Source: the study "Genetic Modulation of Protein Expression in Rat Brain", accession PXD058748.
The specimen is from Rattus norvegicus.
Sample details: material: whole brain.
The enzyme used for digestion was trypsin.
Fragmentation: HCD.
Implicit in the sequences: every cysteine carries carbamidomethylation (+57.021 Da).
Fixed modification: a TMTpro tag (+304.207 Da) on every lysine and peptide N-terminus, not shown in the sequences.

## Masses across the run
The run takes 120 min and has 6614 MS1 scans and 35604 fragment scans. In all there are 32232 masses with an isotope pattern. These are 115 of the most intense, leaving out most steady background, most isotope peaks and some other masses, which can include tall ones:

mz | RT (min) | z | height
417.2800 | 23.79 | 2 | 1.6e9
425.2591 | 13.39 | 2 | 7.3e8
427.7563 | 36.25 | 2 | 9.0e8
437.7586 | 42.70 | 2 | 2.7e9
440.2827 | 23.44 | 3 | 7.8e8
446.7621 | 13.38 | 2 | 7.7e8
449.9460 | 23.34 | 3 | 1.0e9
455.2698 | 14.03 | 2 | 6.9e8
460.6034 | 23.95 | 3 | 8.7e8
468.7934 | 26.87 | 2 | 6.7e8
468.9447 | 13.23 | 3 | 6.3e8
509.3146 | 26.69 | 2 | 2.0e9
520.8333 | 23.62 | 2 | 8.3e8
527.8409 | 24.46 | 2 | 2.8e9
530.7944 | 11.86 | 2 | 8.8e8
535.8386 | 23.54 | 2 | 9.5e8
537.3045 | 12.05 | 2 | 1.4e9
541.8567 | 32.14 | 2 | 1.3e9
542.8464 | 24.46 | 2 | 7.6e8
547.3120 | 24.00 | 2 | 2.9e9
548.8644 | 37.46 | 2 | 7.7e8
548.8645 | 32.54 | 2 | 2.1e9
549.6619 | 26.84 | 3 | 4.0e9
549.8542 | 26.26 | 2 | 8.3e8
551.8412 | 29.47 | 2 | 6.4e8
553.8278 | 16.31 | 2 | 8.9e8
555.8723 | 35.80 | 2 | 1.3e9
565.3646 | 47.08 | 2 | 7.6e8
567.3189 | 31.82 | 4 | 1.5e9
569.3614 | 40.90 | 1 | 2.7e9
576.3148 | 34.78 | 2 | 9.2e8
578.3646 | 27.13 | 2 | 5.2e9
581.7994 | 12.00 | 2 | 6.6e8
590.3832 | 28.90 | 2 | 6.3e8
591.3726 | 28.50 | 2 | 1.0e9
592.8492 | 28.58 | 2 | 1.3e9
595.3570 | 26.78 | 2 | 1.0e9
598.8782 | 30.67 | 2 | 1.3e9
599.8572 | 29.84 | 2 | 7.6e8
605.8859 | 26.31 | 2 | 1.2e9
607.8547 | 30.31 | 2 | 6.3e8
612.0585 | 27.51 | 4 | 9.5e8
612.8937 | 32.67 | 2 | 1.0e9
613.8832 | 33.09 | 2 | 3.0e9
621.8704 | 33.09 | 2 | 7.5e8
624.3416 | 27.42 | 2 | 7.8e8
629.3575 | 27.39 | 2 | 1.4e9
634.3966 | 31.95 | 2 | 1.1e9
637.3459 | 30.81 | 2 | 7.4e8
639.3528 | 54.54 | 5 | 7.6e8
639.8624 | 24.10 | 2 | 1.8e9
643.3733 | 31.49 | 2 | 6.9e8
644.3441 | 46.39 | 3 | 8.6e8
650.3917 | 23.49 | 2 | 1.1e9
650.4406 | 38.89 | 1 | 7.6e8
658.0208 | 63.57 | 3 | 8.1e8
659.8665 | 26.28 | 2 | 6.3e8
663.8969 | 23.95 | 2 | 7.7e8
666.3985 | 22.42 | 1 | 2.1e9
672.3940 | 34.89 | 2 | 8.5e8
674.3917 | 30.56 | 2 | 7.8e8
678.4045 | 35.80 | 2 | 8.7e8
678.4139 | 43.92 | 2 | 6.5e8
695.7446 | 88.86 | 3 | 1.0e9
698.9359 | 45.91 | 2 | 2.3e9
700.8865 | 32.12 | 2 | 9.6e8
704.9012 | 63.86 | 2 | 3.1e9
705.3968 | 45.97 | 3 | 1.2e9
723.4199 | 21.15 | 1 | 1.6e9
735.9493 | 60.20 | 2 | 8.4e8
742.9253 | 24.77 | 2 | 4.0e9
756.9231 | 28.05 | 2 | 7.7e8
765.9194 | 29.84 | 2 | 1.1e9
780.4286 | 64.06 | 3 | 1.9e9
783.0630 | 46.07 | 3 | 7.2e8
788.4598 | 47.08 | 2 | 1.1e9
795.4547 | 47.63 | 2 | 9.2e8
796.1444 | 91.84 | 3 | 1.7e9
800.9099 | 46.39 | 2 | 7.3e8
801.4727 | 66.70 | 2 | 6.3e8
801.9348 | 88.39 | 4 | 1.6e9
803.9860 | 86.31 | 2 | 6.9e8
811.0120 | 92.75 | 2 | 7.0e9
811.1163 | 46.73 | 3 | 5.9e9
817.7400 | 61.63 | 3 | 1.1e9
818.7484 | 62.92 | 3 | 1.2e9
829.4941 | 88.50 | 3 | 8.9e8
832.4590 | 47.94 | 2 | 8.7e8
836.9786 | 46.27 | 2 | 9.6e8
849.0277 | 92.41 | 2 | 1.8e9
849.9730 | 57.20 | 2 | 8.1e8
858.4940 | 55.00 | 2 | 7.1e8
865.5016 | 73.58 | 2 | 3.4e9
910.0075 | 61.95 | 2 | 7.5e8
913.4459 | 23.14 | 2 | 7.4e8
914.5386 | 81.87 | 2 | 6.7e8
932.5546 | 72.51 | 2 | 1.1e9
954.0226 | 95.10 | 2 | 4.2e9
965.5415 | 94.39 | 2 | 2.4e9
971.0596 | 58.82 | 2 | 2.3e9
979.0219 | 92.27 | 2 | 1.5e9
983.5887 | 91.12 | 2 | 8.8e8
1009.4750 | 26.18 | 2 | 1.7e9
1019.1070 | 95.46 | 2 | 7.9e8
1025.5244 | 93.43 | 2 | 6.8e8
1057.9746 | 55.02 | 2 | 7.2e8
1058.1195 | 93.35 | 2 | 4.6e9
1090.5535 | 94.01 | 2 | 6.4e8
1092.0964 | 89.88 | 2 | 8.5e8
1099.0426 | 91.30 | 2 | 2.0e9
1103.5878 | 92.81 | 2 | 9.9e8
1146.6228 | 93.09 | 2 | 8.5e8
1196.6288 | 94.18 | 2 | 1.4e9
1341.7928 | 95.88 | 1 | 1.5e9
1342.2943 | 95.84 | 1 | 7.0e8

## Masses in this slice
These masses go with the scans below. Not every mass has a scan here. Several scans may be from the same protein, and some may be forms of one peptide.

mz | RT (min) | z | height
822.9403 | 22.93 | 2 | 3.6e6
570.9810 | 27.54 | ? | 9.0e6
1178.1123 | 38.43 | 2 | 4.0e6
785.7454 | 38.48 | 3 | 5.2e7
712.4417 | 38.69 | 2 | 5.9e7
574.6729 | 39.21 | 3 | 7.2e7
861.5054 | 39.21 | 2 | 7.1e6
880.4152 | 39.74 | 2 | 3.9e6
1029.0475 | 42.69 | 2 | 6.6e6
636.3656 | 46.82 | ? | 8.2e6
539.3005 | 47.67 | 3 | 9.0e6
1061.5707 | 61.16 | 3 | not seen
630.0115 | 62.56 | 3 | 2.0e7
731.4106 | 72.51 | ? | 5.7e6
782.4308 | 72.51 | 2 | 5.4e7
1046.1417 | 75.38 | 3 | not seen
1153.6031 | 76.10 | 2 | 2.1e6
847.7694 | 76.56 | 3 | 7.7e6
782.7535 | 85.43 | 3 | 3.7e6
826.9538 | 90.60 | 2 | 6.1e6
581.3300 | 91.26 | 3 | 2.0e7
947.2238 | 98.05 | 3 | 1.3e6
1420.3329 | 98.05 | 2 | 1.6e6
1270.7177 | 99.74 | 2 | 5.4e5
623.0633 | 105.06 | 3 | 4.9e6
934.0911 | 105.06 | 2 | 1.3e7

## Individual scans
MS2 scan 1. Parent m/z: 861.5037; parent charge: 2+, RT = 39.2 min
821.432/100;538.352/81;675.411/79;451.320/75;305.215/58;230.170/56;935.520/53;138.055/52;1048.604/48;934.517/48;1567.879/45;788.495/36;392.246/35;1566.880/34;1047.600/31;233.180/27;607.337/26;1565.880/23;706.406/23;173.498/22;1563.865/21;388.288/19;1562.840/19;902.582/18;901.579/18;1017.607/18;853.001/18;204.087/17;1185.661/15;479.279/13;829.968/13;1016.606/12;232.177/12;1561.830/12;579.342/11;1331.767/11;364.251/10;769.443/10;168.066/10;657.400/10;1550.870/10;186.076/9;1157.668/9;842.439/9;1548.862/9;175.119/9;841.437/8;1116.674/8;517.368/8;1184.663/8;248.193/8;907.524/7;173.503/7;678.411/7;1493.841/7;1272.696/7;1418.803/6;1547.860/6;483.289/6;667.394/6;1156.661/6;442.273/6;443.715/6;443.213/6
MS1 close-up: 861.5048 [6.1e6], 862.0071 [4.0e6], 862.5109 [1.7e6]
Best match: SSQVDILHSK
ID confidence: high
Protein: Ermin (Ermn, Q5RJL0)
Interpreted peaks: 305.215 is tag ion; 364.251 is a1; 392.246 is b1; 451.320 is y1; 479.279 is b2; 538.352 is y2; 579.342 is a3; 607.337 is b3; 657.400 is y3-H2O; 675.411 is y3; 678.411 is a4; 706.406 is b4; 788.495 is y4; 821.432 is b5; 901.579 is y5; 902.582 is y5 iso1; 934.517 is b6; 935.520 is b6 iso1; 1016.606 is y6; 1047.600 is b7; 1156.661 is a8; 1184.663 is b8

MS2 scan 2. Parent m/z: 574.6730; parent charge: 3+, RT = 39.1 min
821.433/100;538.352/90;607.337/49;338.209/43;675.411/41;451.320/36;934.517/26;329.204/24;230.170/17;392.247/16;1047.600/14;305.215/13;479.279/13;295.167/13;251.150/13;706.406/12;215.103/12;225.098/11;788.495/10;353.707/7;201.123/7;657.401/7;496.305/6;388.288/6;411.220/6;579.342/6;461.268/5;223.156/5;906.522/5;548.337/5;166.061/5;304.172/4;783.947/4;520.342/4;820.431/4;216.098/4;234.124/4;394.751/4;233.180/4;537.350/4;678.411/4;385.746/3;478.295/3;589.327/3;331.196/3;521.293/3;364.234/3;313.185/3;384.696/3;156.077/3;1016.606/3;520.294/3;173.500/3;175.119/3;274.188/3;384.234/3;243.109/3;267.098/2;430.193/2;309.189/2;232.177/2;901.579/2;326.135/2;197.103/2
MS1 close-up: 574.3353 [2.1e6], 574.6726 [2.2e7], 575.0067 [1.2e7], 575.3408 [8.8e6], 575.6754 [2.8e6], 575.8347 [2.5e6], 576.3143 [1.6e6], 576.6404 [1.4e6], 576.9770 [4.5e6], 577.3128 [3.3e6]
Same neutral mass as scan 1, in a different charge state and at about the same time. Shared peaks include scan 1's b6, b7, y1, y2, y3, y4, y5 and y6.
Best match: SSQVDILHSK
ID confidence: high
Protein: Ermin (Ermn, Q5RJL0)
Interpreted peaks: 197.103 is internal-HS-CO; 215.103 is internal-VD; 216.098 is internal-SQ; 223.156 is internal-LH-CO; 225.098 is internal-HS; 251.150 is internal-LH; 305.215 is tag ion; 329.204 is y3-H2O^2; 338.209 is y3^2; 364.234 is internal-ILH; 385.746 is y4-H2O^2; 392.247 is b1; 394.751 is y4^2; 430.193 is internal-SQVD; 451.320 is y1; 461.268 is b2-H2O; 479.279 is b2; 520.342 is y2-H2O; 538.352 is y2; 579.342 is a3; 589.327 is b3-H2O; 607.337 is b3; 657.401 is y3-H2O; 675.411 is y3; 678.411 is a4; 706.406 is b4; 788.495 is y4; 821.433 is b5; 901.579 is y5; 906.522 is a6; 934.517 is b6; 1016.606 is y6; 1047.600 is b7

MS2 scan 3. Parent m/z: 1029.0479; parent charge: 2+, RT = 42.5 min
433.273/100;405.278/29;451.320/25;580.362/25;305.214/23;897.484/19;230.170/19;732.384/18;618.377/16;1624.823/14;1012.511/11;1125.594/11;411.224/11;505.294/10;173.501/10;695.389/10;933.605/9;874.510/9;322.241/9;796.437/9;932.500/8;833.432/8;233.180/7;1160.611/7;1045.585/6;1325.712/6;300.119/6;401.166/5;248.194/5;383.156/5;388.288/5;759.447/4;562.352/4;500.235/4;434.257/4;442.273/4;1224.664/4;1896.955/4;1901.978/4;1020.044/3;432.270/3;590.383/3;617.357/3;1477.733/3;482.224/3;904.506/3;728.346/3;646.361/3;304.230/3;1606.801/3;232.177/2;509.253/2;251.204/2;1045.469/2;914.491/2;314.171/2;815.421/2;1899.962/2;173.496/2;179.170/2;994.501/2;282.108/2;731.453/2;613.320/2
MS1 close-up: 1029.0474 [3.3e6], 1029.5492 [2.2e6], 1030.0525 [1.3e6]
Best match: QPSDTVLDTTDEK
ID confidence: high
Protein: GPRIN family member 3 (Gprin3, A0ABK0LZG4)
Interpreted peaks: 282.108 is internal-PSD-H2O; 300.119 is internal-PSD; 305.214 is tag ion; 401.166 is internal-PSDT; 405.278 is a1; 433.273 is b1; 451.320 is y1; 500.235 is internal-PSDTV; 562.352 is y2-H2O; 580.362 is y2; 613.320 is internal-PSDTVL; 617.357 is b3; 695.389 is y3; 732.384 is b4; 796.437 is y4; 815.421 is b5-H2O; 833.432 is b5; 897.484 is y5; 904.506 is a6; 914.491 is b6-H2O; 932.500 is b6; 994.501 is y6-H2O; 1012.511 is y6; 1020.044 is precursor-H2O^2; 1045.585 is b7; 1125.594 is y7; 1160.611 is b8; 1224.664 is y8; 1325.712 is y9; 1477.733 is b11; 1624.823 is y12

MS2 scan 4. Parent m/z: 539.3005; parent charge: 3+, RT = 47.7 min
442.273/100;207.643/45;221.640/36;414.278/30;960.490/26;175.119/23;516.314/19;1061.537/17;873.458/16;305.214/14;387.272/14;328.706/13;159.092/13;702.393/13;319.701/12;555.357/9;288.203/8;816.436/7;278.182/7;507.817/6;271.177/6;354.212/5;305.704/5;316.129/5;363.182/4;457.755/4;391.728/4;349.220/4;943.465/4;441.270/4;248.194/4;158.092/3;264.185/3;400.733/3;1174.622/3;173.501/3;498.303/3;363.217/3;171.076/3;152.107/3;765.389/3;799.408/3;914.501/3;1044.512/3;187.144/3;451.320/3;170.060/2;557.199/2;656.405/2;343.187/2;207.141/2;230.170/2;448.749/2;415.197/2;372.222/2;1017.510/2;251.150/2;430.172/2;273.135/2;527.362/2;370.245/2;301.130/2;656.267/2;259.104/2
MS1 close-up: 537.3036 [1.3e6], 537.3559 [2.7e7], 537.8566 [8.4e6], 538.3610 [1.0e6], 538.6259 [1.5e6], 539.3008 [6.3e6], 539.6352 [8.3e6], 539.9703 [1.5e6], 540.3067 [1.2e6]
Best match: HLTSGNWEVIR
ID confidence: high
Protein: Inactive dipeptidyl peptidase 10 (Dpp10, Q6Q629)
Interpreted peaks: 158.092 is y1-NH3; 159.092 is W immonium; 175.119 is y1; 221.640 is b1^2; 259.104 is internal-SGN; 271.177 is y2-NH3; 273.135 is internal-NW-CO; 278.182 is b2^2; 288.203 is y2; 301.130 is internal-NW; 305.214 is tag ion; 316.129 is internal-WE; 319.701 is b3-H2O^2; 328.706 is b3^2; 343.187 is y5-NH3^2; 363.217 is b4-H2O^2; 370.245 is y3-NH3; 372.222 is b4^2; 387.272 is y3; 391.728 is b5-H2O^2; 400.733 is b5^2; 414.278 is a1; 415.197 is internal-WEV; 430.172 is internal-NWE; 442.273 is b1; 448.749 is b6-H2O^2; 457.755 is b6^2; 498.303 is y4-H2O; 516.314 is y4; 527.362 is a2; 555.357 is b2; 656.405 is b3; 702.393 is y5; 799.408 is y6-NH3; 816.436 is y6; 873.458 is y7; 914.501 is b6; 943.465 is y8-NH3; 960.490 is y8; 1044.512 is y9-NH3; 1061.537 is y9; 1174.622 is y10

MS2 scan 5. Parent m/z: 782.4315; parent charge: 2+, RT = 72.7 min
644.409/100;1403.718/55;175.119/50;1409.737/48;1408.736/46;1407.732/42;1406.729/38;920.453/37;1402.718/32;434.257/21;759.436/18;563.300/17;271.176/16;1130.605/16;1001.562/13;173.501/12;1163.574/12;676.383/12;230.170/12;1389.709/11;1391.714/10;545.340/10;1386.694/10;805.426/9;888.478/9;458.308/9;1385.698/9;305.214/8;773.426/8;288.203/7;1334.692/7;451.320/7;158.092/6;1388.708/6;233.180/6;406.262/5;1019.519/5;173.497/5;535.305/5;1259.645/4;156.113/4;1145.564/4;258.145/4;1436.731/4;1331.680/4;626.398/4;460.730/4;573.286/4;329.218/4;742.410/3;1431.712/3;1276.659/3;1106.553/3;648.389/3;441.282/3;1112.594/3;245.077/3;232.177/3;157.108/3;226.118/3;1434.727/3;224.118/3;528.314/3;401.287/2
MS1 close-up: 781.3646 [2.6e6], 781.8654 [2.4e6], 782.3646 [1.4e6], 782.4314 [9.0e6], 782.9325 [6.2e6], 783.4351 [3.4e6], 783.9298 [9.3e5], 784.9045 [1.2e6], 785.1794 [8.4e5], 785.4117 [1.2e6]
Best match: EEIEDVSGILR
ID confidence: high
Protein: Guanylate cyclase soluble subunit alpha-2 (Gucy1a2, Q9WVI4)
Interpreted peaks: 157.108 is y1-H2O; 158.092 is y1-NH3; 175.119 is y1; 245.077 is internal-ED; 258.145 is internal-SGI; 271.176 is y2-NH3; 288.203 is y2; 305.214 is tag ion; 401.287 is y3; 406.262 is a1; 434.257 is b1; 441.282 is y4-NH3; 458.308 is y4; 528.314 is y5-NH3; 535.305 is a2; 545.340 is y5; 563.300 is b2; 626.398 is y6-H2O; 644.409 is y6; 648.389 is a3; 676.383 is b3; 742.410 is y7-NH3; 759.436 is y7; 773.426 is precursor-H2O^2; 805.426 is b4; 888.478 is y8; 920.453 is b5; 1001.562 is y9; 1019.519 is b6; 1106.553 is b7; 1112.594 is y10-H2O; 1130.605 is y10; 1145.564 is b8-H2O; 1163.574 is b8; 1276.659 is b9

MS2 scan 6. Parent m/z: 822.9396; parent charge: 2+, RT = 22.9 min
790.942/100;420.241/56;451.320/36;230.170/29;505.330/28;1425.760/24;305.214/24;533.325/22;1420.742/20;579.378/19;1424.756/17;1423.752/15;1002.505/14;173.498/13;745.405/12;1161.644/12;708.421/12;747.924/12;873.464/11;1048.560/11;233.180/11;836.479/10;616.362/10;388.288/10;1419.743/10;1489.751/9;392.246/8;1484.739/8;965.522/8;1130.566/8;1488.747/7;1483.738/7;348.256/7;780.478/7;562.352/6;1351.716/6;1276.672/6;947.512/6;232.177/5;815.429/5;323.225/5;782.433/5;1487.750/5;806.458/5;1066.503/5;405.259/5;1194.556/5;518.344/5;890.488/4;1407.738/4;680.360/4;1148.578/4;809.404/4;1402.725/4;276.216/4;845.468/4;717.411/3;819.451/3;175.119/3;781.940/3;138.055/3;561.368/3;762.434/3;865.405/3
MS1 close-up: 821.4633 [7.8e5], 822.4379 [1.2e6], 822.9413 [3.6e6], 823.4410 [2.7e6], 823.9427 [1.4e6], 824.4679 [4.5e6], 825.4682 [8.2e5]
Best match: DIM[Oxidation]EQEQK
ID confidence: high
Protein: Calmodulin-regulated spectrin-associated protein 2 (Camsap2, D4AEC2)
Interpreted peaks: 305.214 is tag ion; 392.246 is a1; 420.241 is b1; 451.320 is y1; 505.330 is a2; 533.325 is b2; 561.368 is y2-H2O; 562.352 is y2-NH3; 579.378 is y2; 616.362 is b3-CH4SO; 680.360 is b3; 708.421 is y3; 745.405 is b4-CH4SO; 790.942 is precursor-CH4SO^2; 809.404 is b4; 819.451 is y4-NH3; 836.479 is y4; 873.464 is b5-CH4SO; 947.512 is y5-H2O; 965.522 is y5; 1002.505 is b6-CH4SO; 1048.560 is y6-CH4SO; 1066.503 is b6; 1130.566 is b7-CH4SO; 1161.644 is y7-CH4SO; 1194.556 is b7

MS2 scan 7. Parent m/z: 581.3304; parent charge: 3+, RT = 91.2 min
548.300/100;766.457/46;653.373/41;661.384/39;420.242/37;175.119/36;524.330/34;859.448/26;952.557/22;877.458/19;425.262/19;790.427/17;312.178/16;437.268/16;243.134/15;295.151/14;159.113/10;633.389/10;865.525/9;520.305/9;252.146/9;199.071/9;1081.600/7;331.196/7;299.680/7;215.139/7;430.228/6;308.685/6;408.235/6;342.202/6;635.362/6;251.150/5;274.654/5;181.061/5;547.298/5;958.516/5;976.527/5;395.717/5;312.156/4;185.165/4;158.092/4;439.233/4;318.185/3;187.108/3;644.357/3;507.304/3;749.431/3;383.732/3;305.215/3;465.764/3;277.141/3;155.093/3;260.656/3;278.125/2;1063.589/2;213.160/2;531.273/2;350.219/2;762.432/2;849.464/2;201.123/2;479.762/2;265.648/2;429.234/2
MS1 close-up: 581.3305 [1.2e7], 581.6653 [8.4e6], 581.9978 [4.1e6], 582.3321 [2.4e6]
Best match: DQLESVLEVLHR
ID confidence: high
Protein: Pleckstrin homology domain containing A7 (Plekha7, A0A8I6A1V7)
Interpreted peaks: 158.092 is y1-NH3; 159.113 is internal-SV-CO; 175.119 is y1; 185.165 is internal-VL-CO; 187.108 is internal-SV; 213.160 is internal-VL; 215.139 is internal-LE-CO; 243.134 is internal-LE; 251.150 is internal-LH; 295.151 is y2-NH3; 305.215 is tag ion; 312.178 is y2; 318.185 is y5-H2O^2; 342.202 is internal-VLE; 350.219 is internal-VLH; 383.732 is y6^2; 408.235 is y3-NH3; 420.242 is b1; 425.262 is y3; 429.234 is internal-LESV; 507.304 is y4-NH3; 520.305 is a2; 524.330 is y4; 531.273 is b2-NH3; 548.300 is b2; 633.389 is a3; 635.362 is y5-H2O; 644.357 is b3-NH3; 653.373 is y5; 661.384 is b3; 749.431 is y6-NH3; 762.432 is a4; 766.457 is y6; 790.427 is b4; 849.464 is a5; 859.448 is b5-H2O; 865.525 is y7; 877.458 is b5; 952.557 is y8; 958.516 is b6-H2O; 976.527 is b6; 1063.589 is y9-H2O; 1081.600 is y9

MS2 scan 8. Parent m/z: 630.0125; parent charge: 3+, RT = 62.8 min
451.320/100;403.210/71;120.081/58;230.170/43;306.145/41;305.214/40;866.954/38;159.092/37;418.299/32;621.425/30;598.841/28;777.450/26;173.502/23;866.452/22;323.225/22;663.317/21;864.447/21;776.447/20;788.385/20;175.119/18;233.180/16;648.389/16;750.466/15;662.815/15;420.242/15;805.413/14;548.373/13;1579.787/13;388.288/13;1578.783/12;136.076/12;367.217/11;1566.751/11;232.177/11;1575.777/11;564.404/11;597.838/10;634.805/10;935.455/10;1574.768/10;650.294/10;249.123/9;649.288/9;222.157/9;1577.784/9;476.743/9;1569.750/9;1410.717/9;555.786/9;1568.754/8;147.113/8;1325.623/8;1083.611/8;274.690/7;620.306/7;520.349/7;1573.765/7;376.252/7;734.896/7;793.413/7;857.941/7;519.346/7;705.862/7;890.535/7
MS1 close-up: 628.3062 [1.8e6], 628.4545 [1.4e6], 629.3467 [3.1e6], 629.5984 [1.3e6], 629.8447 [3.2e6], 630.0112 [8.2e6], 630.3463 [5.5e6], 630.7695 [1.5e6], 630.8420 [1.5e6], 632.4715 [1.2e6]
Best match: DRNDFWEGIK
ID confidence: high
Protein: WD repeat-containing protein 44 (Wdr44, Q9R037)
Interpreted peaks: 120.081 is F immonium; 159.092 is W immonium; 305.214 is tag ion; 403.210 is b4^2; 420.242 is b1; 451.320 is y1; 476.743 is b5^2; 564.404 is y2; 621.425 is y3; 662.815 is b8^2; 663.317 is b8^2 iso1; 734.896 is y9^2; 750.466 is y4; 788.385 is b4-NH3; 805.413 is b4; 935.455 is b5-NH3; 1083.611 is y6

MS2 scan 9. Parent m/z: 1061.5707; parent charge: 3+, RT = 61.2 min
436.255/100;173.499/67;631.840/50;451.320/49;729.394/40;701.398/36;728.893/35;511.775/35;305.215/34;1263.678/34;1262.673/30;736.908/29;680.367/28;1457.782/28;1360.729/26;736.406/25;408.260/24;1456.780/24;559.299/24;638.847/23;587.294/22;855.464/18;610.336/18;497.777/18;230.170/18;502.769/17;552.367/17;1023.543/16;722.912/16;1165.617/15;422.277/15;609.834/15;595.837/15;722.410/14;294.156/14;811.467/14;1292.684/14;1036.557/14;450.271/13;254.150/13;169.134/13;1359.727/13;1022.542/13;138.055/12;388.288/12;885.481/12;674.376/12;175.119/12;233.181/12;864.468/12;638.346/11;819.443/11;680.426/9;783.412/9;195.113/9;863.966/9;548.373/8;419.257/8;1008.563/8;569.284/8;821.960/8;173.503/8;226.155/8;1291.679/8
Best match: MPPAPSHPVGPVPSAPPPPEQMQTK
ID confidence: high
Protein: SEC24 homolog B, COPII coat complex component (Sec24b, A0ABK0LR69)
Interpreted peaks: 195.113 is internal-PP; 254.150 is internal-PVG; 305.215 is tag ion; 408.260 is a1; 436.255 is b1; 450.271 is internal-PVGPV; 451.320 is y1; 502.769 is b7-H2O^2; 511.775 is b7^2; 552.367 is y2; 587.294 is internal-PPAPSH; 609.834 is b9^2; 610.336 is b9^2 iso1; 631.840 is y8^2; 638.346 is b10^2; 680.367 is y9^2; 680.426 is y3; 701.398 is b4; 728.893 is y10^2; 729.394 is y10^2 iso1; 736.406 is b12^2; 736.908 is b12^2 iso1; 811.467 is y4; 819.443 is b14-H2O^2; 863.966 is b15^2; 864.468 is b15^2 iso1; 885.481 is b6; 1022.542 is b7; 1023.543 is b7 iso1; 1165.617 is y7; 1262.673 is y8; 1263.678 is y8 iso1; 1359.727 is y9; 1456.780 is y10; 1457.782 is y10 iso1

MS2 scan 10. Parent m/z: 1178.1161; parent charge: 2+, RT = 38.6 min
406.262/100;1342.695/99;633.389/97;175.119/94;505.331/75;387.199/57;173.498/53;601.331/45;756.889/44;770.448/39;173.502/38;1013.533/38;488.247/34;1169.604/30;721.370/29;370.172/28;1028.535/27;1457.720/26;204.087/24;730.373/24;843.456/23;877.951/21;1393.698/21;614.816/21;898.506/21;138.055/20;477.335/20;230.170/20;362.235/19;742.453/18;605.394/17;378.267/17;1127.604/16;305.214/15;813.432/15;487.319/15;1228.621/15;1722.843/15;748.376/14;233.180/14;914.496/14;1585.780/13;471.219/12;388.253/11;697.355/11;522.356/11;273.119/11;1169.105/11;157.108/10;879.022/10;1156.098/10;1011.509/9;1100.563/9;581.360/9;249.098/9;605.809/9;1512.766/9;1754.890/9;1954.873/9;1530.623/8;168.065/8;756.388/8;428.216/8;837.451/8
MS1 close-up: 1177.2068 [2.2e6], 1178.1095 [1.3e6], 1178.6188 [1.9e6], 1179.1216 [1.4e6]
Best match: TVQHQDSQVNALEITPDR
ID confidence: high
Protein: Target of rapamycin complex subunit LST8 (Mlst8, Q9Z2K5)
Interpreted peaks: 157.108 is y1-H2O; 175.119 is y1; 273.119 is y2-NH3; 305.214 is tag ion; 370.172 is y3-NH3; 378.267 is a1; 387.199 is y3; 406.262 is b1; 428.216 is internal-NALE; 471.219 is y4-NH3; 477.335 is a2; 487.319 is b2-H2O; 488.247 is y4; 505.331 is b2; 601.331 is y5; 605.394 is a3; 633.389 is b3; 721.370 is b10^2; 730.373 is y6; 742.453 is a4; 748.376 is b11-NH3^2; 756.889 is b11^2; 770.448 is b4; 813.432 is b12^2; 843.456 is y7; 877.951 is b13^2; 898.506 is b5; 914.496 is y8; 1011.509 is y9-NH3; 1013.533 is b6; 1028.535 is y9; 1100.563 is b7; 1127.604 is y10; 1169.105 is precursor-H2O^2; 1169.604 is precursor-NH3^2; 1228.621 is b8; 1342.695 is y12; 1457.720 is y13; 1512.766 is b11; 1585.780 is y14; 1722.843 is y15; 1754.890 is b13

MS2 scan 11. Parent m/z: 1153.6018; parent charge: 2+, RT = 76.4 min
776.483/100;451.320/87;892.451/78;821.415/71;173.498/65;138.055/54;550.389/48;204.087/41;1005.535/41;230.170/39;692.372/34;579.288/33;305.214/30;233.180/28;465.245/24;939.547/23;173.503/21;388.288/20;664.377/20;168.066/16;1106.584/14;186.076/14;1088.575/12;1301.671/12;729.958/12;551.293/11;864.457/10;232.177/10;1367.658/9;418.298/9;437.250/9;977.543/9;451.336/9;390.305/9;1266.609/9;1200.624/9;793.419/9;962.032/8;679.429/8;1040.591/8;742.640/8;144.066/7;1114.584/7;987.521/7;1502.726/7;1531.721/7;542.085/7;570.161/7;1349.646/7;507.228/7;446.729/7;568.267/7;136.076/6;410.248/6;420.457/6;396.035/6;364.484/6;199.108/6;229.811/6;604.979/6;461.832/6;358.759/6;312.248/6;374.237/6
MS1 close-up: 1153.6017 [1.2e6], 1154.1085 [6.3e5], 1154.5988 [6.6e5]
Best match: CNLEALTCTYPEVK
ID confidence: high
Protein: Constitutive coactivator of peroxisome proliferator-activated receptor gamma (Fam120b, A0A0G2K8J8)
Interpreted peaks: 136.076 is Y immonium; 305.214 is tag ion; 437.250 is a1; 451.320 is y1; 465.245 is b1; 550.389 is y2; 551.293 is a2; 579.288 is b2; 664.377 is a3; 679.429 is y3; 692.372 is b3; 776.483 is y4; 793.419 is a4; 821.415 is b4; 864.457 is y12^2; 892.451 is b5; 939.547 is y5; 977.543 is a6; 987.521 is b6-H2O; 1005.535 is b6; 1040.591 is y6; 1088.575 is b7-H2O; 1106.584 is b7; 1200.624 is y7; 1266.609 is b8; 1301.671 is y8; 1349.646 is b9-H2O; 1367.658 is b9

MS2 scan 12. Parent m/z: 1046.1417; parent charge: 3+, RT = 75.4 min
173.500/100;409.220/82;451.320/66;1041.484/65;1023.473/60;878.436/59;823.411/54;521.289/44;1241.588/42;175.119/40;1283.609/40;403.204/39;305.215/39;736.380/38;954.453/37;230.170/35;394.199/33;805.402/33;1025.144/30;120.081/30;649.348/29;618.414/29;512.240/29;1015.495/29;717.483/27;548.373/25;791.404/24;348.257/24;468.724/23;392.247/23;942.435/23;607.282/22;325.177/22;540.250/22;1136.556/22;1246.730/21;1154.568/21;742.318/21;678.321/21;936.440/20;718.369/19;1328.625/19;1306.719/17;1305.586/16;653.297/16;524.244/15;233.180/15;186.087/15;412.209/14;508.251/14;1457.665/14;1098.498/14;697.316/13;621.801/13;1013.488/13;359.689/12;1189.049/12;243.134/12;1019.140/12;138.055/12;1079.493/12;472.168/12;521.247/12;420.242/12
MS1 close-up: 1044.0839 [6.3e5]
Best match: SEQSSMSIEFGQESPEHSLAM[Oxidation]DFSR
ID confidence: high
Protein: Microtubule-associated protein 1B (Map1b, P15205)
Interpreted peaks: 120.081 is F immonium; 175.119 is y1; 186.087 is internal-GQ; 243.134 is internal-IE; 305.215 is tag ion; 392.247 is b1; 409.220 is y3; 508.251 is y9-CH4SO^2; 521.289 is b2; 524.244 is y4; 540.250 is y9^2; 607.282 is y5-CH4SO; 649.348 is b3; 653.297 is y11^2; 678.321 is y6-CH4SO; 718.369 is b4-H2O; 736.380 is b4; 742.318 is y6; 791.404 is y7-CH4SO; 805.402 is b5-H2O; 823.411 is b5; 878.436 is y8-CH4SO; 936.440 is b6-H2O; 942.435 is y8; 954.453 is b6; 1013.488 is a7; 1015.495 is y9-CH4SO; 1023.473 is b7-H2O; 1041.484 is b7; 1079.493 is y9; 1136.556 is b8-H2O; 1154.568 is b8; 1189.049 is b19-H2O^2; 1241.588 is y11-CH4SO; 1283.609 is b9; 1305.586 is y11; 1328.625 is y12-CH4SO; 1457.665 is y13-CH4SO

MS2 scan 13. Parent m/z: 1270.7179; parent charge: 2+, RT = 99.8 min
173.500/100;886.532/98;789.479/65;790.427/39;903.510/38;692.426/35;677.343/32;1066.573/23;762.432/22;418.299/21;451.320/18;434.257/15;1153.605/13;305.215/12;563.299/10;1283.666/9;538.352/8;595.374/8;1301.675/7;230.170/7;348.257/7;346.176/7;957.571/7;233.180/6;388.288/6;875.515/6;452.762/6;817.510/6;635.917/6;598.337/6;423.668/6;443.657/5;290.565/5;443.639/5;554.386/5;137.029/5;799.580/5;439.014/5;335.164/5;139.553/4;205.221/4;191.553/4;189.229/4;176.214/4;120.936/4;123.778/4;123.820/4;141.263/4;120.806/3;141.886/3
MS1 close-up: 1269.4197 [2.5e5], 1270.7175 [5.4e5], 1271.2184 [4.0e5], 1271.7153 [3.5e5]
Best match: EENIIYSFLGLAPPPGSK
ID confidence: high
Protein: SH3 domain binding glutamate-rich protein (Sh3bgr, D4AAC3)
Interpreted peaks: 305.215 is tag ion; 434.257 is b1; 451.320 is y1; 538.352 is y2; 563.299 is b2; 595.374 is y3; 677.343 is b3; 692.426 is y4; 762.432 is a4; 789.479 is y5; 790.427 is b4; 875.515 is a5; 886.532 is y6; 903.510 is b5; 957.571 is y7; 1066.573 is b6; 1153.605 is b7

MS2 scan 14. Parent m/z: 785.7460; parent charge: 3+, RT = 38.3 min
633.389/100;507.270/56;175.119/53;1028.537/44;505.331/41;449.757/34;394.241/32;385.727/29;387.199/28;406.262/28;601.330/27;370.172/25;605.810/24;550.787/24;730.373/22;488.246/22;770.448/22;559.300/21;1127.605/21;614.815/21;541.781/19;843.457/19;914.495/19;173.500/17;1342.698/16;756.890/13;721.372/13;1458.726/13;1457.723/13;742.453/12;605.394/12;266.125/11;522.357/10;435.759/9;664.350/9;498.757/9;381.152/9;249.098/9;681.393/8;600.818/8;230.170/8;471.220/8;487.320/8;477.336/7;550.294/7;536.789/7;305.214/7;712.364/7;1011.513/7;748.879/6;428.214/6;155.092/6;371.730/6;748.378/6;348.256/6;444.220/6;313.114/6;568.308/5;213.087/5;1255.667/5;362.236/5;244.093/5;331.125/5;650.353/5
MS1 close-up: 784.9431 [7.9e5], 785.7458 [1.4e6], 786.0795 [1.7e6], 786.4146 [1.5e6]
Same neutral mass as scan 10, at another charge and at about the same time. The peaks in common include scan 10's y5, y6, y7, y8, y9, y10, y12 and y13.
Best match: TVQHQDSQVNALEITPDR
ID confidence: high
Protein: Target of rapamycin complex subunit LST8 (Mlst8, Q9Z2K5)
Interpreted peaks: 175.119 is y1; 213.087 is internal-PD; 244.093 is internal-QD; 266.125 is internal-QH; 305.214 is tag ion; 313.114 is internal-QDS-H2O; 331.125 is internal-QDS; 370.172 is y3-NH3; 381.152 is internal-HQD; 385.727 is b4^2; 387.199 is y3; 406.262 is b1; 428.214 is internal-NALE; 449.757 is b5^2; 471.220 is y4-NH3; 477.336 is a2; 487.320 is b2-H2O; 488.246 is y4; 498.757 is b6-NH3^2; 505.331 is b2; 507.270 is b6^2; 541.781 is b7-H2O^2; 550.787 is b7^2; 601.330 is y5; 605.394 is a3; 605.810 is b8-H2O^2; 614.815 is b8^2; 633.389 is b3; 664.350 is b9^2; 712.364 is y6-H2O; 721.372 is b10^2; 730.373 is y6; 742.453 is a4; 748.378 is b11-NH3^2; 748.879 is b11-NH3^2 iso1; 756.890 is b11^2; 770.448 is b4; 843.457 is y7; 914.495 is y8; 1011.513 is y9-NH3; 1028.537 is y9; 1127.605 is y10; 1255.667 is y11; 1342.698 is y12; 1457.723 is y13; 1458.726 is y13 iso1

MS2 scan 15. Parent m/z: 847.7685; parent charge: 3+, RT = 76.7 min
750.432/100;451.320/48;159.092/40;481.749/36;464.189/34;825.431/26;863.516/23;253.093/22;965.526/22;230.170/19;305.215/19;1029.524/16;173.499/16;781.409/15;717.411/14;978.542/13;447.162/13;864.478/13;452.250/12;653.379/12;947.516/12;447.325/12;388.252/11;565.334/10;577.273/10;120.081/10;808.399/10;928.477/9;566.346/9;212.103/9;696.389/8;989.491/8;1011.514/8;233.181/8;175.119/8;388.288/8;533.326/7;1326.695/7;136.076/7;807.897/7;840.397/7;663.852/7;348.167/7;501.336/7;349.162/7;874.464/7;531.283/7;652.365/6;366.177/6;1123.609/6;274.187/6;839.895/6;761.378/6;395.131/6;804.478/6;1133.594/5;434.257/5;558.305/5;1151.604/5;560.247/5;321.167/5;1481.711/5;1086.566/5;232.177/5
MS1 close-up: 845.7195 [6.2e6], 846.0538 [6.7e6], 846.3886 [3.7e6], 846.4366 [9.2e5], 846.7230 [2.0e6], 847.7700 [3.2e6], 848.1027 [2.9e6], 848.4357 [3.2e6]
Best match: M[Oxidation]ISEFTWPNHDLPSDK
ID confidence: high
Protein: Unconventional myosin-Id (Myo1d, Q63357)
Interpreted peaks: 120.081 is F immonium; 159.092 is W immonium; 212.103 is internal-PN; 253.093 is internal-HD; 305.215 is tag ion; 349.162 is internal-PNH; 366.177 is internal-HDL; 451.320 is y1; 452.250 is b1; 464.189 is internal-PNHD; 501.336 is b2-CH4SO; 558.305 is y7^2; 565.334 is b2; 566.346 is y2; 577.273 is internal-PNHDL; 652.365 is b3; 653.379 is y3; 663.852 is y9^2; 717.411 is b4-CH4SO; 750.432 is y4; 781.409 is b4; 839.895 is b11^2; 840.397 is b11^2 iso1; 863.516 is y5; 864.478 is b5-CH4SO; 928.477 is b5; 965.526 is b6-CH4SO; 978.542 is y6; 1011.514 is b6-H2O; 1029.524 is b6; 1151.604 is b7-CH4SO; 1326.695 is y9

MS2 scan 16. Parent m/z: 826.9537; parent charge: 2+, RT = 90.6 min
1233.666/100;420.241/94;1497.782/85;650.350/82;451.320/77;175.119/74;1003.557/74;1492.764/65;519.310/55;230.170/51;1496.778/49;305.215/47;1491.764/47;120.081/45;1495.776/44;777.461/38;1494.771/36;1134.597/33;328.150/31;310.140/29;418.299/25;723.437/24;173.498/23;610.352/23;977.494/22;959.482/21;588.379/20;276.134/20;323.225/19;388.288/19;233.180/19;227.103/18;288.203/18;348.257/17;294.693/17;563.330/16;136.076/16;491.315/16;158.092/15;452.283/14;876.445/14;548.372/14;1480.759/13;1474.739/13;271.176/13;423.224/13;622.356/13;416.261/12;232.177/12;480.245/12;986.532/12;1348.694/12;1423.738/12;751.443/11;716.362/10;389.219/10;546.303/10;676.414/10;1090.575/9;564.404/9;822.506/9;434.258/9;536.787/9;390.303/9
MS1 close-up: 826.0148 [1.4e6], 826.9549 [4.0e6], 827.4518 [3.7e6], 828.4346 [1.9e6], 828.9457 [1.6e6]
Best match: DVMPETIFQIR
ID confidence: high
Protein: Cadherin 9 (Cdh9, A0ABK0LDS0)
Interpreted peaks: 120.081 is F immonium; 158.092 is y1-NH3; 175.119 is y1; 227.103 is internal-PE; 271.176 is y2-NH3; 276.134 is internal-FQ; 288.203 is y2; 305.215 is tag ion; 310.140 is internal-PET-H2O; 328.150 is internal-PET; 389.219 is internal-IFQ; 416.261 is y3; 420.241 is b1; 491.315 is a2; 519.310 is b2; 546.303 is y4-NH3; 563.330 is y4; 622.356 is a3; 650.350 is b3; 676.414 is y5; 716.362 is internal-PETIFQ; 777.461 is y6; 876.445 is b5; 959.482 is b6-H2O; 977.494 is b6; 986.532 is y8-NH3; 1003.557 is y8; 1090.575 is b7; 1134.597 is y9; 1233.666 is y10

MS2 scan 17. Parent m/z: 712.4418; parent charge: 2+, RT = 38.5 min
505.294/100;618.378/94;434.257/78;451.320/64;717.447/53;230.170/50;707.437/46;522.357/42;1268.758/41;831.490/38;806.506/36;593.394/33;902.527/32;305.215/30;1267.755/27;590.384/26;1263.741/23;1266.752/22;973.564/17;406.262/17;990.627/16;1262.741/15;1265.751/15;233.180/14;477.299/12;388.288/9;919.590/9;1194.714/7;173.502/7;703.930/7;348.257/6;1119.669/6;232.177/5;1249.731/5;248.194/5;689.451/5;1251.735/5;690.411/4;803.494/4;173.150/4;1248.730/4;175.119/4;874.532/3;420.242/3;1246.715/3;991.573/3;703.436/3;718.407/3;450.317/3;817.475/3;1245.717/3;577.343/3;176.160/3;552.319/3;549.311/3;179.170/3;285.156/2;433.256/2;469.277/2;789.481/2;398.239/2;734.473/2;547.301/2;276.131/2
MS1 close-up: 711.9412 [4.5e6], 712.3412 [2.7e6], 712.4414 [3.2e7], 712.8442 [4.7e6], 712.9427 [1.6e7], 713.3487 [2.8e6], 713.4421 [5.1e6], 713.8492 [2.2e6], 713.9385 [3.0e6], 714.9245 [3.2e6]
Best match: EAIVNAAK
ID confidence: high
Protein: Copine-5 (Cpne5, A0A8I6A0U5)
Interpreted peaks: 285.156 is internal-VNA; 305.215 is tag ion; 398.239 is internal-AIVN; 406.262 is a1; 434.257 is b1; 451.320 is y1; 477.299 is a2; 505.294 is b2; 522.357 is y2; 590.384 is a3; 593.394 is y3; 618.378 is b3; 689.451 is a4; 690.411 is y4-NH3; 703.436 is precursor-H2O^2; 703.930 is precursor-NH3^2; 707.437 is y4; 717.447 is b4; 789.481 is y5-NH3; 803.494 is a5; 806.506 is y5; 831.490 is b5; 874.532 is a6; 902.527 is b6; 919.590 is y6; 973.564 is b7; 990.627 is y7

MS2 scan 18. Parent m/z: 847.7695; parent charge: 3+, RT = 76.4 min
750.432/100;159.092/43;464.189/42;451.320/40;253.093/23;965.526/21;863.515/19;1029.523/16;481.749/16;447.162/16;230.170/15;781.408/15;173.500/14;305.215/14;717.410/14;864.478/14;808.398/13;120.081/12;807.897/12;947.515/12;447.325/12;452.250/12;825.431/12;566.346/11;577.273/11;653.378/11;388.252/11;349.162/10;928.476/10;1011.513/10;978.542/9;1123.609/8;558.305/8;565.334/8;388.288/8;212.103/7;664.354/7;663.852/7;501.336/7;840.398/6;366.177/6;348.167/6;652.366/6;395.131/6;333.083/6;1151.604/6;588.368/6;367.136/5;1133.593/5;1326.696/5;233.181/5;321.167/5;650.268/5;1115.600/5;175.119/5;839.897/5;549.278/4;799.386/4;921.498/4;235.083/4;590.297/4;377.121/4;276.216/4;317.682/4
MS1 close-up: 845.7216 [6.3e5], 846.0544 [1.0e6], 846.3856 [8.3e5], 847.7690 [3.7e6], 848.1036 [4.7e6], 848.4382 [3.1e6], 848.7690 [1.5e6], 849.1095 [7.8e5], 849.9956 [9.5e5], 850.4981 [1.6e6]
Same precursor as scan 15 and at about the same time. Recurring here: that scan's y2, y3, y4, y5, y6, y7^2, y9 and y9^2.
Best match: M[Oxidation]ISEFTWPNHDLPSDK
ID confidence: high
Protein: Unconventional myosin-Id (Myo1d, Q63357)
Interpreted peaks: 120.081 is F immonium; 159.092 is W immonium; 212.103 is internal-PN; 253.093 is internal-HD; 305.215 is tag ion; 349.162 is internal-PNH; 366.177 is internal-HDL; 367.136 is internal-NHD; 451.320 is y1; 452.250 is b1; 464.189 is internal-PNHD; 501.336 is b2-CH4SO; 558.305 is y7^2; 565.334 is b2; 566.346 is y2; 577.273 is internal-PNHDL; 588.368 is b3-CH4SO; 652.366 is b3; 653.378 is y3; 663.852 is y9^2; 664.354 is y9^2 iso1; 717.410 is b4-CH4SO; 750.432 is y4; 781.408 is b4; 839.897 is b11^2; 840.398 is b11^2 iso1; 863.515 is y5; 864.478 is b5-CH4SO; 928.476 is b5; 965.526 is b6-CH4SO; 978.542 is y6; 1011.513 is b6-H2O; 1029.523 is b6; 1115.600 is y7; 1151.604 is b7-CH4SO; 1326.696 is y9

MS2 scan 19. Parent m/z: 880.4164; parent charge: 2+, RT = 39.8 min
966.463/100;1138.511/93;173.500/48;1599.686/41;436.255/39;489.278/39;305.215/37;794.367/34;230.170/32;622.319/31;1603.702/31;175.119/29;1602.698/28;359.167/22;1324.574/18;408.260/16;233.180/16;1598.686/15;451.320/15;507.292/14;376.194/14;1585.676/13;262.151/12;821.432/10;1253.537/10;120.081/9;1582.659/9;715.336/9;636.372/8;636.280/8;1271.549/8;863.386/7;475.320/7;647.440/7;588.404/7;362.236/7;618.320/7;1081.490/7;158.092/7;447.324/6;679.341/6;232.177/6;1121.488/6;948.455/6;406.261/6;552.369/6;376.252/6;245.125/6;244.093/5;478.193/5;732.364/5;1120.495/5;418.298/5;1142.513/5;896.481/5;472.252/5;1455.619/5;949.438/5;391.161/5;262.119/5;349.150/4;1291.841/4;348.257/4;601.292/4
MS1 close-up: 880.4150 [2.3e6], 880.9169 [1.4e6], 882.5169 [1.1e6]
Best match: MADGDSFNEINSR
ID confidence: high
Protein: Armadillo repeat-containing protein 1 (Armc1, A0A9K3Y717)
Interpreted peaks: 120.081 is F immonium; 158.092 is y1-NH3; 175.119 is y1; 244.093 is internal-NE; 245.125 is y2-NH3; 262.119 is internal-FN; 262.151 is y2; 305.215 is tag ion; 349.150 is internal-SFN; 359.167 is y3-NH3; 376.194 is y3; 391.161 is internal-FNE; 408.260 is a1; 436.255 is b1; 472.252 is y4-NH3; 478.193 is internal-SFNE; 489.278 is y4; 507.292 is b2; 601.292 is y5-NH3; 618.320 is y5; 622.319 is b3; 679.341 is b4; 715.336 is y6-NH3; 732.364 is y6; 794.367 is b5; 863.386 is b6-H2O; 948.455 is y8-H2O; 949.438 is y8-NH3; 966.463 is y8; 1081.490 is y9; 1120.495 is y10-H2O; 1121.488 is y10-NH3; 1138.511 is y10; 1142.513 is b8; 1253.537 is y11; 1271.549 is b9; 1324.574 is y12

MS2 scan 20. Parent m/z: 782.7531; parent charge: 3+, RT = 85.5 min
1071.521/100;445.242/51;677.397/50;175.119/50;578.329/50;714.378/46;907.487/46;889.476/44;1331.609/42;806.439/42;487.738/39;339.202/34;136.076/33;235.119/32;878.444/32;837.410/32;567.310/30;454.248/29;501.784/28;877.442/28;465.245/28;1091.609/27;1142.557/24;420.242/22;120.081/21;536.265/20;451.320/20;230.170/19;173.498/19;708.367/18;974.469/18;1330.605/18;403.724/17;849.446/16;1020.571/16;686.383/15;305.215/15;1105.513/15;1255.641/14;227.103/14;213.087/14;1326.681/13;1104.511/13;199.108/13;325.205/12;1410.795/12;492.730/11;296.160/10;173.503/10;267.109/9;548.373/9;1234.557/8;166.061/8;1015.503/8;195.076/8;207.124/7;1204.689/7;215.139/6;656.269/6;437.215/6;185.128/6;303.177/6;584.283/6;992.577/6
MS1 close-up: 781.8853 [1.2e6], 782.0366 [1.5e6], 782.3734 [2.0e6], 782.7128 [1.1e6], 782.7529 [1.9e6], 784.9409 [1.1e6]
Best match: CLVETLALAPHEEYIQR
ID confidence: high
Protein: Protein O-mannosyl-transferase TMTC3 (Tmtc3, A6IG92)
Interpreted peaks: 136.076 is Y immonium; 175.119 is y1; 185.128 is internal-LA; 207.124 is internal-PH-CO; 215.139 is internal-TL; 235.119 is internal-PH; 267.109 is internal-HE; 303.177 is y2; 305.215 is tag ion; 465.245 is b1; 487.738 is y7^2; 536.265 is y8^2; 578.329 is b2; 656.269 is internal-PHEEY; 677.397 is b3; 708.367 is y5; 806.439 is b4; 837.410 is y6; 889.476 is b5-H2O; 907.487 is b5; 974.469 is y7; 992.577 is a6; 1020.571 is b6; 1071.521 is y8; 1091.609 is b7; 1142.557 is y9; 1204.689 is b8; 1255.641 is y10; 1326.681 is y11
Likely also present: DFFYHPETQQYFFDR (3+, m/z 782.04): 437.215 is y3; 567.310 is b2; 584.283 is y4; 714.378 is b3; 877.442 is b4; 1104.511 is y8; 1330.605 is y10

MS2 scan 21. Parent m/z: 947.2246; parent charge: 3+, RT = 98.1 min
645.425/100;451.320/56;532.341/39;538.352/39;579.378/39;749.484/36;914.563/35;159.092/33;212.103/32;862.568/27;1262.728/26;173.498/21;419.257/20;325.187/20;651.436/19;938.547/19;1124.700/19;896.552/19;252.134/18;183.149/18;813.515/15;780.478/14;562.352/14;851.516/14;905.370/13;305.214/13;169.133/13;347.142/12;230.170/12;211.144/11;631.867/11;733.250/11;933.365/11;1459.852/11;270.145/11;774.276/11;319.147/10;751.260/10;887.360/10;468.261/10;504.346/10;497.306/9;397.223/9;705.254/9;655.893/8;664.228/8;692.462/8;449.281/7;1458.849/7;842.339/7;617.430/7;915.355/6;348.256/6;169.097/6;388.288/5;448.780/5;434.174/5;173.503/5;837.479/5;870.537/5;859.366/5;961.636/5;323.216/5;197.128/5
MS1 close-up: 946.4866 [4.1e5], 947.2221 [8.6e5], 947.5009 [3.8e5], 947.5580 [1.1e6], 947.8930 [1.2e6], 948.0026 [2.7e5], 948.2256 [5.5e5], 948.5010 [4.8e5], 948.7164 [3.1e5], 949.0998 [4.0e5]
Best match: NILPATPIWAPVPNLSAELSK
ID confidence: high
Protein: SEC24 homolog B, COPII coat complex component (Sec24b, A0ABK0LR69)
Interpreted peaks: 159.092 is W immonium; 169.097 is internal-PA; 169.133 is internal-PV-CO; 183.149 is internal-LP-CO; 197.128 is internal-PV; 211.144 is internal-LP; 212.103 is internal-PN; 252.134 is internal-PAT-H2O; 270.145 is internal-PAT; 305.214 is tag ion; 325.187 is internal-PNL; 397.223 is internal-PIW; 419.257 is b1; 451.320 is y1; 468.261 is internal-PIWA; 504.346 is a2; 532.341 is b2; 538.352 is y2; 617.430 is a3; 631.867 is y9^2; 645.425 is b3; 651.436 is y3; 780.478 is y4; 813.515 is b5; 851.516 is y5; 896.552 is b6-H2O; 914.563 is b6; 938.547 is y6; 1124.700 is b8; 1262.728 is y9; 1458.849 is y11; 1459.852 is y11 iso1

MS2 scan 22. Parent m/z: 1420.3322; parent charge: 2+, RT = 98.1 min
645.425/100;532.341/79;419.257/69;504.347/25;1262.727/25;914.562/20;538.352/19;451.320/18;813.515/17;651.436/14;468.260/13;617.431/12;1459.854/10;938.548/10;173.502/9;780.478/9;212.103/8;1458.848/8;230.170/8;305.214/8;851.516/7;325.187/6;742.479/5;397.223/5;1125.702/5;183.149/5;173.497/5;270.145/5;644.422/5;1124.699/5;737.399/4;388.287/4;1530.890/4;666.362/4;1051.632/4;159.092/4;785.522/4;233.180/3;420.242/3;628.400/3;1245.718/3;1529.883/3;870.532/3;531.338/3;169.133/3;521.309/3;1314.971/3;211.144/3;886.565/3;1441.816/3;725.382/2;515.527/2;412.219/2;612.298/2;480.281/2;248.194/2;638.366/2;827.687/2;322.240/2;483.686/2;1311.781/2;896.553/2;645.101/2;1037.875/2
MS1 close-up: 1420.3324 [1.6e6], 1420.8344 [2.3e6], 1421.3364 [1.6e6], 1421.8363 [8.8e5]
The same neutral mass as scan 21, at another charge and at about the same time. Recurring here: scan 21's y1, y2, y3, y4, y5, y6, y9 and y11.
Best match: NILPATPIWAPVPNLSAELSK
ID confidence: high
Protein: SEC24 homolog B, COPII coat complex component (Sec24b, A0ABK0LR69)
Interpreted peaks: 159.092 is W immonium; 183.149 is internal-LP-CO; 211.144 is internal-LP; 212.103 is internal-PN; 270.145 is internal-PAT; 305.214 is tag ion; 325.187 is internal-PNL; 397.223 is internal-PIW; 412.219 is internal-PNLS; 419.257 is b1; 451.320 is y1; 468.260 is internal-PIWA; 480.281 is internal-PATPI; 504.347 is a2; 521.309 is internal-PVPNL; 532.341 is b2; 538.352 is y2; 612.298 is internal-PNLSAE; 617.431 is a3; 628.400 is b3-NH3; 645.425 is b3; 651.436 is y3; 666.362 is internal-PATPIW; 742.479 is b4; 780.478 is y4; 785.522 is a5; 813.515 is b5; 851.516 is y5; 886.565 is a6; 896.553 is b6-H2O; 914.562 is b6; 938.548 is y6; 1051.632 is y7; 1124.699 is b8; 1125.702 is b8 iso1; 1262.727 is y9; 1441.816 is y11-NH3; 1458.848 is y11; 1459.854 is y11 iso1; 1529.883 is y12; 1530.890 is y12 iso1

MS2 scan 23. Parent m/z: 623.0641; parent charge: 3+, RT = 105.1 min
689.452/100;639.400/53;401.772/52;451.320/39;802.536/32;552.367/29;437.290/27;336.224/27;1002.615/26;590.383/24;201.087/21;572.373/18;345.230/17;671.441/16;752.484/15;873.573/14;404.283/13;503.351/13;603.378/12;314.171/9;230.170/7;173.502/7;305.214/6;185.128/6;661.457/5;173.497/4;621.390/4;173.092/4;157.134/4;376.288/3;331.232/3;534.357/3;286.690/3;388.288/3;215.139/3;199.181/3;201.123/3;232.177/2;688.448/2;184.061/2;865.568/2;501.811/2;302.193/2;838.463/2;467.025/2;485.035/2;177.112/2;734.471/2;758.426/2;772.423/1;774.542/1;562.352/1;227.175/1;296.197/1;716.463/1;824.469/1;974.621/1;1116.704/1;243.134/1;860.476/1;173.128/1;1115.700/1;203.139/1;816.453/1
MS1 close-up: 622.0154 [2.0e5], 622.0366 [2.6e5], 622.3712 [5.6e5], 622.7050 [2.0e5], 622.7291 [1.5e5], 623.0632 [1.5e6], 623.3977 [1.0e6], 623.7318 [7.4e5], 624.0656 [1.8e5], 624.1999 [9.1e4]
Best match: VVSVIAELLSTK
ID confidence: high
Protein: Unconventional myosin-Id (Myo1d, Q63357)
Interpreted peaks: 157.134 is internal-IA-CO; 173.092 is internal-AE-CO; 173.128 is internal-LS-CO; 185.128 is internal-IA; 199.181 is internal-LL-CO; 201.087 is internal-AE; 201.123 is internal-LS; 215.139 is internal-EL-CO; 227.175 is internal-LL; 243.134 is internal-EL; 305.214 is tag ion; 314.171 is internal-IAE; 376.288 is a1; 404.283 is b1; 451.320 is y1; 503.351 is b2; 534.357 is y2-H2O; 552.367 is y2; 572.373 is b3-H2O; 590.383 is b3; 621.390 is y3-H2O; 639.400 is y3; 661.457 is a4; 671.441 is b4-H2O; 689.452 is b4; 734.471 is y4-H2O; 752.484 is y4; 774.542 is a5; 802.536 is b5; 865.568 is y5; 873.573 is b6; 974.621 is a7; 1002.615 is b7; 1115.700 is b8; 1116.704 is b8 iso1

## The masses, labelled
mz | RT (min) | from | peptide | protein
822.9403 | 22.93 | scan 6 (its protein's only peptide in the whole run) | DIM[Oxidation]EQEQK | Camsap2 (rests on one peptide)
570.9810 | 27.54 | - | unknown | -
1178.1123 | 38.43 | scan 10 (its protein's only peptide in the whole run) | TVQHQDSQVNALEITPDR | Mlst8 (rests on one peptide)
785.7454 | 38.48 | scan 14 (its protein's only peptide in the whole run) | TVQHQDSQVNALEITPDR | Mlst8 (rests on one peptide)
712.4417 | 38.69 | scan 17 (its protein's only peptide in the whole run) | EAIVNAAK | Cpne5 (rests on one peptide)
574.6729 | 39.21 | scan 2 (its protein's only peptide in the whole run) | SSQVDILHSK | Ermn (rests on one peptide)
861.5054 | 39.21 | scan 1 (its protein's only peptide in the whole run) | SSQVDILHSK | Ermn (rests on one peptide)
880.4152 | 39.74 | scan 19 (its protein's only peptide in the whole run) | MADGDSFNEINSR | Armc1 (rests on one peptide)
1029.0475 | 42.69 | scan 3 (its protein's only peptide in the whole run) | QPSDTVLDTTDEK | Gprin3 (rests on one peptide)
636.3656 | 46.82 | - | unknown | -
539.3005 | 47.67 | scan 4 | HLTSGNWEVIR | Dpp10
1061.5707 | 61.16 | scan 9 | MPPAPSHPVGPVPSAPPPPEQMQTK | Sec24b
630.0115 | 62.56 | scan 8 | DRNDFWEGIK | Wdr44
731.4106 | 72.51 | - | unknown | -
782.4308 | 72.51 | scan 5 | EEIEDVSGILR | Gucy1a2
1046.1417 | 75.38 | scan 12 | SEQSSMSIEFGQESPEHSLAM[Oxidation]DFSR | Map1b
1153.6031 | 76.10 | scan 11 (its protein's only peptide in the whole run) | CNLEALTCTYPEVK | Fam120b (rests on one peptide)
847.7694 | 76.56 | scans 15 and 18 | M[Oxidation]ISEFTWPNHDLPSDK | Myo1d
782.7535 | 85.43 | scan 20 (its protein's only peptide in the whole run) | CLVETLALAPHEEYIQR | Tmtc3 (rests on one peptide)
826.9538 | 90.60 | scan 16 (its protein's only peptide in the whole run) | DVMPETIFQIR | Cdh9 (rests on one peptide)
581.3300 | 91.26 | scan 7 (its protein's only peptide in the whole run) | DQLESVLEVLHR | Plekha7 (rests on one peptide)
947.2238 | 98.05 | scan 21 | NILPATPIWAPVPNLSAELSK | Sec24b
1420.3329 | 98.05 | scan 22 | NILPATPIWAPVPNLSAELSK | Sec24b
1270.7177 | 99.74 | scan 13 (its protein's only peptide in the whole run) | EENIIYSFLGLAPPPGSK | Sh3bgr (rests on one peptide)
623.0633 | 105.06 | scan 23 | VVSVIAELLSTK | Myo1d
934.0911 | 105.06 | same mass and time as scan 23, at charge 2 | VVSVIAELLSTK | Myo1d

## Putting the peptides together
- Scans 9, 21 and 22: 2 peptides of SEC24 homolog B, COPII coat complex component (Sec24b, A0ABK0LR69). These scans cover residues 313-337 and 548-568 of its 1284 residues.
- Scans 15, 18 and 23: 2 peptides of Unconventional myosin-Id (Myo1d, Q63357). These scans cover residues 296-307 and 641-656 of its 1006 residues.